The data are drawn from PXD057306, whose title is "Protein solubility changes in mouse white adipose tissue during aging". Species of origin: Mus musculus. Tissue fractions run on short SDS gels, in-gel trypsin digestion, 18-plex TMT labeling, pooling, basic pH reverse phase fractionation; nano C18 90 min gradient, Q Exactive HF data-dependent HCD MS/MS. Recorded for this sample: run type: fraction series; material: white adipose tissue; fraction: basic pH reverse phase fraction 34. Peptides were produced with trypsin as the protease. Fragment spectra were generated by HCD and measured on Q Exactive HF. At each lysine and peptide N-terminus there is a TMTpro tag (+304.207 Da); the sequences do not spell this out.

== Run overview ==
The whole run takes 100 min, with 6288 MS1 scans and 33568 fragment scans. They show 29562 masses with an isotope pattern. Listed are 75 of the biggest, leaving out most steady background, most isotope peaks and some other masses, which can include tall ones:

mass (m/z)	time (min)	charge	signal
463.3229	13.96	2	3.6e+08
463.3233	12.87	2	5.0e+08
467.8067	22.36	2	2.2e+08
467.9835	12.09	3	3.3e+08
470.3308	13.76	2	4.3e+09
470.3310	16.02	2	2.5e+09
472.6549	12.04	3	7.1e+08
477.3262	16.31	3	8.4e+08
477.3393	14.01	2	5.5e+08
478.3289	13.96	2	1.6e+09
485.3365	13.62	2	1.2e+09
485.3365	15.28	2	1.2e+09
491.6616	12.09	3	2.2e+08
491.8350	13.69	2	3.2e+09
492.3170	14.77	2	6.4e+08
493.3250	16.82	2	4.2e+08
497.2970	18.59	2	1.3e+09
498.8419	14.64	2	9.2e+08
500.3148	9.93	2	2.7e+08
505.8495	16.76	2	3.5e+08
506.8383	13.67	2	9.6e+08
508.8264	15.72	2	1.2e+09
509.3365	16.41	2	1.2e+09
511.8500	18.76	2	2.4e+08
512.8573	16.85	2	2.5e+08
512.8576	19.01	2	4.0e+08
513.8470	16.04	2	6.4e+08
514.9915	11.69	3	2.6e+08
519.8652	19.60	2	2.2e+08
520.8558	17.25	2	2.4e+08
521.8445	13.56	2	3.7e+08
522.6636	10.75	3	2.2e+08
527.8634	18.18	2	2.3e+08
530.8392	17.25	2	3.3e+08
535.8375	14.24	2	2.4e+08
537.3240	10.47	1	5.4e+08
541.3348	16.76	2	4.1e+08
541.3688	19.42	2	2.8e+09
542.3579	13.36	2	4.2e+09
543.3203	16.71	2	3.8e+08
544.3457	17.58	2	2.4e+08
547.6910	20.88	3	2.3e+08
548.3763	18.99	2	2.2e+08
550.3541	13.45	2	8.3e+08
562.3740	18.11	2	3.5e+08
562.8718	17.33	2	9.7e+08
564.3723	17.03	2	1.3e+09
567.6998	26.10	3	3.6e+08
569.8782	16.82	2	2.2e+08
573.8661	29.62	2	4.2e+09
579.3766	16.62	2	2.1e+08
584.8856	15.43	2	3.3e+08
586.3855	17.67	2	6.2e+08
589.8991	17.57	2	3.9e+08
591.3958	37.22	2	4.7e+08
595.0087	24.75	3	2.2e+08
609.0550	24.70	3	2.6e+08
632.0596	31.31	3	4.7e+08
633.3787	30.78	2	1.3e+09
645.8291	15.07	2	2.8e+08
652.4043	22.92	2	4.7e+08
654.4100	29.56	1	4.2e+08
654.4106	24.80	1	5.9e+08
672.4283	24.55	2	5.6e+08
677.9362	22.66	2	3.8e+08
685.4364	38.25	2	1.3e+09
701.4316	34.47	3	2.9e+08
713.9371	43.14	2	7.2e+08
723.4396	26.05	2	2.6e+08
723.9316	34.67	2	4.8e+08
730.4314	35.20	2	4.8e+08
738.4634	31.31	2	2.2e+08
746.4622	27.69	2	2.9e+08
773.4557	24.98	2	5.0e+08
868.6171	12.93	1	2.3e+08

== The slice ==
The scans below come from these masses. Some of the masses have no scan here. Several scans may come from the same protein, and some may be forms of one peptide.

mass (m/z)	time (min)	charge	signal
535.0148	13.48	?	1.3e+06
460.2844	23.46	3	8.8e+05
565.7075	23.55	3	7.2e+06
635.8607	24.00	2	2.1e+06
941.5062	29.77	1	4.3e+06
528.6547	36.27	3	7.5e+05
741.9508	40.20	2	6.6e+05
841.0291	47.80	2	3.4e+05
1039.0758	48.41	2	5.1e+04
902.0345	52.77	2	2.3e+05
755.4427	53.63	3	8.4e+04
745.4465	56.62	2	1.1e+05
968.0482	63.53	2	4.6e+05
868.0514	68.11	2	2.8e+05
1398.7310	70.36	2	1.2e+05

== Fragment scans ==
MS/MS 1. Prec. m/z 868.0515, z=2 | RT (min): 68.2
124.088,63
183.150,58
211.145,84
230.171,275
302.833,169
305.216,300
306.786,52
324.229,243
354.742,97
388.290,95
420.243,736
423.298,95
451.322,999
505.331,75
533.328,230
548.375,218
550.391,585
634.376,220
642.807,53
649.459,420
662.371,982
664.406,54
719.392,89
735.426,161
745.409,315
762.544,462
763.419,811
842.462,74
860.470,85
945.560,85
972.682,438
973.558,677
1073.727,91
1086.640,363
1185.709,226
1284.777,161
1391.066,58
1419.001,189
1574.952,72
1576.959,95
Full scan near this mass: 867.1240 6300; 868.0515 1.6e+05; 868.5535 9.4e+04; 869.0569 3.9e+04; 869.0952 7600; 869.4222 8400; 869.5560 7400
Putative IDs:
  DLETPIIVVK | high
From: Villin-1 (Vil1, Q62468)
Explained peaks: y1+ = 451.322 | y2+ = 550.391 | y3+ = 649.459 | y4+ = 762.544 | y6+ = 972.682 | y7+ = 1073.727 | b1+ = 420.243 | b2+ = 533.328 | b3+ = 662.371 | b4+ = 763.419 | b5+ = 860.470 | b6+ = 973.558 | b7+ = 1086.640 | b8+ = 1185.709 | b9+ = 1284.777 | b4-H2O+ = 745.409 | b5-H2O+ = 842.462 | a2+ = 505.331 | a3+ = 634.376 | a4+ = 735.426 | a6+ = 945.560 | int(PI-CO) = 183.150 | int(PI) = 211.145 | int(PII) = 324.229 | int(PIIV) = 423.298 | intact tag = 305.216

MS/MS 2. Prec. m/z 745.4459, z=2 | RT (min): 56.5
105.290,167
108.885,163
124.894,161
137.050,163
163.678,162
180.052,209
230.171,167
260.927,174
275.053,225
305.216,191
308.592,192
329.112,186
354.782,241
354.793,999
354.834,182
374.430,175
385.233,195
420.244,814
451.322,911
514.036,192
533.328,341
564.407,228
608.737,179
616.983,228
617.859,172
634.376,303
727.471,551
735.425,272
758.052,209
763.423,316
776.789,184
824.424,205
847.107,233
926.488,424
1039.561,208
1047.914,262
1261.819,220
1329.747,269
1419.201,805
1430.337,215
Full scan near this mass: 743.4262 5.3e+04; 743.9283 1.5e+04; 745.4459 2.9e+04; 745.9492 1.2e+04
Putative IDs:
  DLTEYLK | high
From: Sister chromatid cohesion protein PDS5 homolog B (Pds5b, Q4VA53) (or a close relative)
Explained peaks: y1+ = 451.322 | y2+ = 564.407 | y3+ = 727.471 | b1+ = 420.244 | b2+ = 533.328 | b3+ = 634.376 | b4+ = 763.423 | b5+ = 926.488 | b6+ = 1039.561 | a4+ = 735.425 | intact tag = 305.216

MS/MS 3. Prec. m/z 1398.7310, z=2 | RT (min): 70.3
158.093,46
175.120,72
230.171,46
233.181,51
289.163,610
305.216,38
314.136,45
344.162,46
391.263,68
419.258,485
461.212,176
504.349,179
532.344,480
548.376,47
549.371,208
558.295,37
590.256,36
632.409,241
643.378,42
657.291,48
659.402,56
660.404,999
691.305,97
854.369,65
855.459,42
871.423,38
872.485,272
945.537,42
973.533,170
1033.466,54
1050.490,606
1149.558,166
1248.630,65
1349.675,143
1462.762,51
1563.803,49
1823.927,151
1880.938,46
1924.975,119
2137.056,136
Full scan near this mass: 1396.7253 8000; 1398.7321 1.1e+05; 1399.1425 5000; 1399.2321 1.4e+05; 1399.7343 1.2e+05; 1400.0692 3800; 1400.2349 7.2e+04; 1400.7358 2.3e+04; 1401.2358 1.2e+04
Putative IDs:
  NLQPDTPYTITVVPVYTEGDGGR | high
From: Collagen alpha-1(XII) chain (Col12a1, Q60847)
Explained peaks: y1+ = 175.120 | y3+ = 289.163 | y5+ = 461.212 | y6+ = 590.256 | y7+ = 691.305 | y8+ = 854.369 | y10+ = 1050.490 | y11+ = 1149.558 | y12+ = 1248.630 | y13+ = 1349.675 | y14+ = 1462.762 | y15+ = 1563.803 | y17+ = 1823.927 | y18+ = 1924.975 | y20+ = 2137.056 | b1+ = 419.258 | b2+ = 532.344 | b3+ = 660.404 | b5+ = 872.485 | b6+ = 973.533 | y1-NH3+ = 158.093 | y10-NH3+ = 1033.466 | b3-NH3+ = 643.378 | b5-NH3+ = 855.459 | a1+ = 391.263 | a2+ = 504.349 | a3+ = 632.409 | a6+ = 945.537 | int(PDT) = 314.136 | intact tag = 305.216

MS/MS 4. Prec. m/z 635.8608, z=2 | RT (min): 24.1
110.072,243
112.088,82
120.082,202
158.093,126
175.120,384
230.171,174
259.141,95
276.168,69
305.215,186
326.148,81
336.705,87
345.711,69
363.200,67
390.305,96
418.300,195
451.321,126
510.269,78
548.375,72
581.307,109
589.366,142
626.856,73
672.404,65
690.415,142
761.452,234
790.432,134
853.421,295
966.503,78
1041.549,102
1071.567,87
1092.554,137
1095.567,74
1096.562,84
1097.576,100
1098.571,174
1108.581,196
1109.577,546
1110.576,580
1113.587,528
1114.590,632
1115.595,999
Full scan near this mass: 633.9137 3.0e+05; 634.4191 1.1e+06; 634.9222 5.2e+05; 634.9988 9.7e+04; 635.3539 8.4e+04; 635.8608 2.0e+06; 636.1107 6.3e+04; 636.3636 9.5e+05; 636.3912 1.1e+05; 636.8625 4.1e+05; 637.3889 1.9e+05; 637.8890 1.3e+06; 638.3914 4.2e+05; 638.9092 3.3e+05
Putative IDs:
  IGNTAFSTR | high
From: Peptide-N(4)-(N-acetyl-beta-glucosaminyl)asparagine amidase (Ngly1, Q9JI78)
Explained peaks: y1+ = 175.120 | y2+ = 276.168 | y3+ = 363.200 | y4+ = 510.269 | y5+ = 581.307 | y8+ = 853.421 | b1+ = 418.300 | b3+ = 589.366 | b4+ = 690.415 | b5+ = 761.452 | y1-NH3+ = 158.093 | y2-NH3+ = 259.141 | b4-H2O+ = 672.404 | a1+ = 390.305 | precursor-H2O++ = 626.856 | immonium R-NH3 = 112.088 | immonium F = 120.082 | intact tag = 305.215

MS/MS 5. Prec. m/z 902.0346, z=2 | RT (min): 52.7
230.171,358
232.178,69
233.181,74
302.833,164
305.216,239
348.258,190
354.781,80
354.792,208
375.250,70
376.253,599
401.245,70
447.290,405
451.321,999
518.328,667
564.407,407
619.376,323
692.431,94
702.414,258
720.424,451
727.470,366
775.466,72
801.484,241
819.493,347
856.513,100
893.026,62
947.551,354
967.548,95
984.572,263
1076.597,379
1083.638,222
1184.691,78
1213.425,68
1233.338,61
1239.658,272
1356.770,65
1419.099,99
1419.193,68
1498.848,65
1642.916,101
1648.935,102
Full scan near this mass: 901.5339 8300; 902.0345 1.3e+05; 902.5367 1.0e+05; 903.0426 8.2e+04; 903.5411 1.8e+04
Putative IDs:
  AAATTVQEYLK | high
From: Villin-1 (Vil1, Q62468)
Explained peaks: y1+ = 451.321 | y2+ = 564.407 | y3+ = 727.470 | y4+ = 856.513 | y5+ = 984.572 | y6+ = 1083.638 | y7+ = 1184.691 | y9+ = 1356.770 | b1+ = 376.253 | b2+ = 447.290 | b3+ = 518.328 | b4+ = 619.376 | b5+ = 720.424 | b6+ = 819.493 | b7+ = 947.551 | b8+ = 1076.597 | b9+ = 1239.658 | y5-NH3+ = 967.548 | b5-H2O+ = 702.414 | b6-H2O+ = 801.484 | a1+ = 348.258 | a5+ = 692.431 | precursor-H2O++ = 893.026 | intact tag = 305.216

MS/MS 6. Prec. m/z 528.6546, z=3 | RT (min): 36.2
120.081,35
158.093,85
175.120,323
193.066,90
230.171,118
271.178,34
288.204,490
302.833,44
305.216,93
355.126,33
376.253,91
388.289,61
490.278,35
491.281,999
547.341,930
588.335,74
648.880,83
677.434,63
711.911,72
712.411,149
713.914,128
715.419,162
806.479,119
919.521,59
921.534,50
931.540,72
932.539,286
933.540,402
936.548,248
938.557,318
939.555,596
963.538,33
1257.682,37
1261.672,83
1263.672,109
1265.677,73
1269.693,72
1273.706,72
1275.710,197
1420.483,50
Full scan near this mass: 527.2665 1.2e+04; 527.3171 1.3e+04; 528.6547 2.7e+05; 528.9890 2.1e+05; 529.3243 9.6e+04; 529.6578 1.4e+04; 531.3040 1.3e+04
Putative IDs:
  ADPFKELR | fairly high
From: Delta-sarcoglycan (Sgcd, P82347)
Explained peaks: y1+ = 175.120 | y2+ = 288.204 | y6++ = 547.341 | b1+ = 376.253 | b2+ = 491.281 | b3+ = 588.335 | b6++ = 648.880 | y1-NH3+ = 158.093 | y2-NH3+ = 271.178 | int(PFK) = 677.434 | int(PFKE) = 806.479 | immonium F = 120.081 | intact tag = 305.216

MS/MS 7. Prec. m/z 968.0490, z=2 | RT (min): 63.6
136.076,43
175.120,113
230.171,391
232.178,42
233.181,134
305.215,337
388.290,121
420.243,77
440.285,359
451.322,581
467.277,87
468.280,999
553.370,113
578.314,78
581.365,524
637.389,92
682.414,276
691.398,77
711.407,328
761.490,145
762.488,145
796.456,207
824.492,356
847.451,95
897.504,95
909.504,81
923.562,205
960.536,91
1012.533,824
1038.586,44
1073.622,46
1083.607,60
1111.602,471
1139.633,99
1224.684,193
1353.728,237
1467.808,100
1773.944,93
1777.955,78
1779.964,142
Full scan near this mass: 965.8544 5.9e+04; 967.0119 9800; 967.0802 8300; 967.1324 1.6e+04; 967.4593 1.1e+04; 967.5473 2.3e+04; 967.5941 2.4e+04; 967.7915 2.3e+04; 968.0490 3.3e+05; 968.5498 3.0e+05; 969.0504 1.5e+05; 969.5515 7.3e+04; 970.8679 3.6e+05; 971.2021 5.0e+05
Putative IDs:
  YITNTDVLEMK | high
From: Transmembrane emp24 domain-containing protein 5 (Tmed5, Q9CXE7)
Explained peaks: y1+ = 451.322 | y3+ = 711.407 | y4+ = 824.492 | y5+ = 923.562 | y6+ = 1038.586 | y7+ = 1139.633 | y10+ = 1467.808 | b1+ = 468.280 | b2+ = 581.365 | b3+ = 682.414 | b4+ = 796.456 | b5+ = 897.504 | b6+ = 1012.533 | b7+ = 1111.602 | b8+ = 1224.684 | b9+ = 1353.728 | a1+ = 440.285 | a2+ = 553.370 | a7+ = 1083.607 | immonium Y = 136.076 | intact tag = 305.215

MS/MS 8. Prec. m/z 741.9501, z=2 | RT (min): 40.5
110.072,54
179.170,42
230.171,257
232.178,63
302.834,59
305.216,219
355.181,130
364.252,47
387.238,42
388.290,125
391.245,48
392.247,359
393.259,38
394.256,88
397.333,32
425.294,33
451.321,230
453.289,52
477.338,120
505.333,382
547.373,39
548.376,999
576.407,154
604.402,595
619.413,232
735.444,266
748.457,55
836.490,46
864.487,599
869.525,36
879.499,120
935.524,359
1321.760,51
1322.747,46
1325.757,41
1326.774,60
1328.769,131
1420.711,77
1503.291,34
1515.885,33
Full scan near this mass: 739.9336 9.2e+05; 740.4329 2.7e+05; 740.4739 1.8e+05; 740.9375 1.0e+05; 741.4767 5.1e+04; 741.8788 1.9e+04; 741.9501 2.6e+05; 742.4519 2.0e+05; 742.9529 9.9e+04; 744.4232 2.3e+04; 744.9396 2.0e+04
Putative IDs:
  SLVMEAPK | high
From: Delta-sarcoglycan (Sgcd, P82347)
Explained peaks: y1+ = 451.321 | y2+ = 548.376 | y3+ = 619.413 | y4+ = 748.457 | y5+ = 879.499 | b1+ = 392.247 | b2+ = 505.333 | b3+ = 604.402 | b4+ = 735.444 | b5+ = 864.487 | b6+ = 935.524 | a1+ = 364.252 | a2+ = 477.338 | a3+ = 576.407 | a5+ = 836.490 | intact tag = 305.216

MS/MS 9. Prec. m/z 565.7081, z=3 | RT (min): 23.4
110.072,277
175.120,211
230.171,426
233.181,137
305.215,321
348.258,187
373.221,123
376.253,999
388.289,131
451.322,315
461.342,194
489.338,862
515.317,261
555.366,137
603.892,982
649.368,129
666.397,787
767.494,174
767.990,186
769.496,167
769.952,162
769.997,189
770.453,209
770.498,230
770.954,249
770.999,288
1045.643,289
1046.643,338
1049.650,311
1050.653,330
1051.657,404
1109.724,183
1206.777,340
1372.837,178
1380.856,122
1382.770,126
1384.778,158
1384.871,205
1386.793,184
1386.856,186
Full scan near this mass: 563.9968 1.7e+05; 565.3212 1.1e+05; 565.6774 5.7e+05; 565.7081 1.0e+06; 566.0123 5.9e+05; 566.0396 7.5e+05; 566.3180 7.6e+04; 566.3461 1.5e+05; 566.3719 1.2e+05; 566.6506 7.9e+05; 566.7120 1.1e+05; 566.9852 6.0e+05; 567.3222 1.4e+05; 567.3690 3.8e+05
Putative IDs:
  ALPPEKK | fairly high
From: Heterogeneous nuclear ribonucleoprotein U (Hnrnpu, Q8VEK3) (or a close relative)
Explained peaks: y1+ = 451.322 | y4+ = 1109.724 | y4++ = 555.366 | y5+ = 1206.777 | y5++ = 603.892 | b1+ = 376.253 | b2+ = 489.338 | a1+ = 348.258 | a2+ = 461.342 | intact tag = 305.215

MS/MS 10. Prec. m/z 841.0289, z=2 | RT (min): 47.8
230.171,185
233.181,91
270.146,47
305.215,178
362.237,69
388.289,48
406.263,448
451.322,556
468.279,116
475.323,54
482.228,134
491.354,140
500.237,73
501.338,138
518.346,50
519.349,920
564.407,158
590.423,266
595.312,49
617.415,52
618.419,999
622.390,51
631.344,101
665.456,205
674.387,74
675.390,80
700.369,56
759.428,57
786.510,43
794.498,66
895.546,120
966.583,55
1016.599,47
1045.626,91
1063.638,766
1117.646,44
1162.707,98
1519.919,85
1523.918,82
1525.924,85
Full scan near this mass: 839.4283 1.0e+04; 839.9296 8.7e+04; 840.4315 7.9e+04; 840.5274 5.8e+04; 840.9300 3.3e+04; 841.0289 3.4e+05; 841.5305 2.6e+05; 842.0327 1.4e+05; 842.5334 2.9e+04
Putative IDs:
  TLVPATETIK | high
From: Prosaposin (Psap, Q61207)
Explained peaks: y1+ = 451.322 | y2+ = 564.407 | y3+ = 665.456 | y4+ = 794.498 | y5+ = 895.546 | y6+ = 966.583 | y7+ = 1063.638 | y8+ = 1162.707 | b1+ = 406.263 | b2+ = 519.349 | b3+ = 618.419 | b5+ = 786.510 | b7+ = 1016.599 | b8+ = 1117.646 | y7-H2O+ = 1045.626 | b2-H2O+ = 501.338 | a2+ = 491.354 | a3+ = 590.423 | int(PAT) = 270.146 | int(PATET) = 500.237 | intact tag = 305.215

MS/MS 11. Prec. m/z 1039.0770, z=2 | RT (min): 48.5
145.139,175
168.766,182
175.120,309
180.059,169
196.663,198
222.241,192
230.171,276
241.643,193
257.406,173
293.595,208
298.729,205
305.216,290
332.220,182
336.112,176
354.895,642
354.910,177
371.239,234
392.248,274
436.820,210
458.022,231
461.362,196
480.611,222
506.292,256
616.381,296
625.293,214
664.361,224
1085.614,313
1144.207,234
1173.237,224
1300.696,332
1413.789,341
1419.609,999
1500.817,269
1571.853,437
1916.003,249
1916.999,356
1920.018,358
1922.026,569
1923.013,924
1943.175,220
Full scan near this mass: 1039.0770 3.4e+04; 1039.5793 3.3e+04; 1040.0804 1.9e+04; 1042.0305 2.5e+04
Putative IDs:
  SNASLTNNQNLIQSLR | high
From: Nucleoprotein TPR (Tpr, F6ZDS4)
Explained peaks: y1+ = 175.120 | y5+ = 616.381 | y9+ = 1085.614 | y11+ = 1300.696 | y12+ = 1413.789 | y13+ = 1500.817 | y14+ = 1571.853 | b1+ = 392.248 | b2+ = 506.292 | b4+ = 664.361 | intact tag = 305.216

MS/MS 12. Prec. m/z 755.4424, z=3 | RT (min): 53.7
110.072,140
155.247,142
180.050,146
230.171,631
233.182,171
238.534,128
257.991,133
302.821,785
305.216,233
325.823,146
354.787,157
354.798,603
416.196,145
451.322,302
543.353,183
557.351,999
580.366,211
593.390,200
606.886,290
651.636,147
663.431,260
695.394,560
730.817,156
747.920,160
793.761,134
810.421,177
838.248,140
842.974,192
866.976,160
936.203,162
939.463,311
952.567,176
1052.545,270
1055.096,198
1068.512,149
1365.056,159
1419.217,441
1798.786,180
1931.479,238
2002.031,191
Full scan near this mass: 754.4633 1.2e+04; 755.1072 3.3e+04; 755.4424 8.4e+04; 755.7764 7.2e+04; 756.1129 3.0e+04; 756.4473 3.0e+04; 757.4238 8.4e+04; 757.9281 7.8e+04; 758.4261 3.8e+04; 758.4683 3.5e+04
Putative IDs:
  KFTQVLEDDEK | high
From: Sister chromatid cohesion protein PDS5 homolog B (Pds5b, Q4VA53)
Explained peaks: y1+ = 451.322 | y2+ = 580.366 | y3+ = 695.394 | y4+ = 810.421 | y5+ = 939.463 | y6+ = 1052.545 | b4++ = 557.351 | b5++ = 606.886 | b6++ = 663.431 | b9++ = 842.974 | intact tag = 305.216

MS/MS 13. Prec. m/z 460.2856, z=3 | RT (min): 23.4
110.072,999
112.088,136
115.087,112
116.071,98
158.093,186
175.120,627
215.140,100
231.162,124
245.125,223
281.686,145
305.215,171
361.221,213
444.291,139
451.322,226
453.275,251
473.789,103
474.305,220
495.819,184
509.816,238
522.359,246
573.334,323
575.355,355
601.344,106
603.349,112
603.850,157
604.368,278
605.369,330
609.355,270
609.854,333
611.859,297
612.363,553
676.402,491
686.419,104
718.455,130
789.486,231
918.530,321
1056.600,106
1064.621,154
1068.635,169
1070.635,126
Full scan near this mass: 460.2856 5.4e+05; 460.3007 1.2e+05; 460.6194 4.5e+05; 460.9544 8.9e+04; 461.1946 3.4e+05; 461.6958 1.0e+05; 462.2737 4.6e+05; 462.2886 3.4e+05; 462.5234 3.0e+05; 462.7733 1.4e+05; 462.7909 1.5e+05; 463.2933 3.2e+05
Putative IDs:
  REITTLVSR | high
From: GDH/6PGL endoplasmic bifunctional protein (H6pd, Q8CFX1)
Explained peaks: y1+ = 175.120 | y3+ = 361.221 | y4+ = 474.305 | y5+ = 575.355 | y6+ = 676.402 | y7+ = 789.486 | y8+ = 918.530 | b1++ = 231.162 | b5++ = 453.275 | b6++ = 509.816 | y1-NH3+ = 158.093 | y2-NH3+ = 245.125 | b2-NH3+ = 573.334 | b3-NH3+ = 686.419 | int(IT) = 215.140 | immonium R-NH3 = 112.088 | intact tag = 305.215

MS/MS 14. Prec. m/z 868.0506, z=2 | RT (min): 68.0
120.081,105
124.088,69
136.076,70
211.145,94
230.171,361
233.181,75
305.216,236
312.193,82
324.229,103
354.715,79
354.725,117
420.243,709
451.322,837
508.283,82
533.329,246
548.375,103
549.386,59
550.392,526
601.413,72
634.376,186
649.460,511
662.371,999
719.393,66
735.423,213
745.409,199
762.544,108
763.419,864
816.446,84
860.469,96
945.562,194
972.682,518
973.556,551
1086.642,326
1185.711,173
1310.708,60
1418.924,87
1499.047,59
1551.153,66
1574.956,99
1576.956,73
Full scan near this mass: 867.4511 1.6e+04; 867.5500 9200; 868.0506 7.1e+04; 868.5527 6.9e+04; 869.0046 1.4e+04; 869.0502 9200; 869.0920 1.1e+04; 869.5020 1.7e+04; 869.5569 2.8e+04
Same precursor as scan 1 and at about the same time. Shared peaks include that scan's b6+, b7+, b8+, y1+, y2+, y3+, y4+ and y6+.
Putative IDs:
  DLETPIIVVK | high
From: Villin-1 (Vil1, Q62468)
Explained peaks: y1+ = 451.322 | y2+ = 550.392 | y3+ = 649.460 | y4+ = 762.544 | y6+ = 972.682 | b1+ = 420.243 | b2+ = 533.329 | b3+ = 662.371 | b4+ = 763.419 | b5+ = 860.469 | b6+ = 973.556 | b7+ = 1086.642 | b8+ = 1185.711 | b4-H2O+ = 745.409 | a3+ = 634.376 | a4+ = 735.423 | a6+ = 945.562 | int(PI) = 211.145 | int(TPI) = 312.193 | int(PII) = 324.229 | intact tag = 305.216

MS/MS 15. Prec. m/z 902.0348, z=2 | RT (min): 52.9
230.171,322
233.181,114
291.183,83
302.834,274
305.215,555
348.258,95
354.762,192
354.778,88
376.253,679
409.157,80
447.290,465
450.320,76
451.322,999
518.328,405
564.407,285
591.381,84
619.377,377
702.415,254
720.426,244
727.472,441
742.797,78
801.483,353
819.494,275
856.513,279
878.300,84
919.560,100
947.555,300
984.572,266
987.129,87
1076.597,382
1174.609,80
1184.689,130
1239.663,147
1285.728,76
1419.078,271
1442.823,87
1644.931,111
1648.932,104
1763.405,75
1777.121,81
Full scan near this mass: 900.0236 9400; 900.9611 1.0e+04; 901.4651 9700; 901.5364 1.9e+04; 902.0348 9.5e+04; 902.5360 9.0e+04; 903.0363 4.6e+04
Same precursor as scan 5 and at about the same time. The peaks in common include scan 5's b8+, b9+, y1+, y2+, y3+, y4+, y5+ and y7+.
Putative IDs:
  AAATTVQEYLK | high
From: Villin-1 (Vil1, Q62468)
Explained peaks: y1+ = 451.322 | y2+ = 564.407 | y3+ = 727.472 | y4+ = 856.513 | y5+ = 984.572 | y7+ = 1184.689 | y8+ = 1285.728 | b1+ = 376.253 | b2+ = 447.290 | b3+ = 518.328 | b4+ = 619.377 | b5+ = 720.426 | b6+ = 819.494 | b7+ = 947.555 | b8+ = 1076.597 | b9+ = 1239.663 | b5-H2O+ = 702.415 | b6-H2O+ = 801.483 | a1+ = 348.258 | a4+ = 591.381 | a7+ = 919.560 | intact tag = 305.215

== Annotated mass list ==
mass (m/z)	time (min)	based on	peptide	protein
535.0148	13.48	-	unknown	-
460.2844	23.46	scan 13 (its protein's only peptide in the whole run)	REITTLVSR	H6pd (rests on one peptide)
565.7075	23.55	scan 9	ALPPEKK	Hnrnpu (or a close relative)
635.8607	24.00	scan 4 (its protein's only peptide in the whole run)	IGNTAFSTR	Ngly1 (rests on one peptide)
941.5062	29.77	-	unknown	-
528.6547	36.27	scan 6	ADPFKELR	Sgcd
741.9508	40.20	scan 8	SLVMEAPK	Sgcd
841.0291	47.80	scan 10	TLVPATETIK	Psap
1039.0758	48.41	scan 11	SNASLTNNQNLIQSLR	Tpr
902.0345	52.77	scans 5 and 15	AAATTVQEYLK	Vil1
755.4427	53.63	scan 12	KFTQVLEDDEK	Pds5b
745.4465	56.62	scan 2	DLTEYLK	Pds5b (or a close relative)
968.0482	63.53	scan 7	YITNTDVLEMK	Tmed5
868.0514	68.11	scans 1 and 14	DLETPIIVVK	Vil1
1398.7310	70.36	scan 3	NLQPDTPYTITVVPVYTEGDGGR	Col12a1

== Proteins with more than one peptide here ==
- Scans 1, 5, 14 and 15: 2 peptides of Villin-1 (Vil1, Q62468). These scans cover residues 673-683 and 690-699 of its 827 residues.
- Scans 2 and 12: 2 peptides of Sister chromatid cohesion protein PDS5 homolog B (Pds5b, Q4VA53). These scans cover residues 350-356 and 548-558 of its 1446 residues. 1 of the peptides could also come from a close relative.
- Scans 6 and 8: 2 peptides of Delta-sarcoglycan (Sgcd, P82347). These scans cover residues 184-191 and 198-205 of its 289 residues.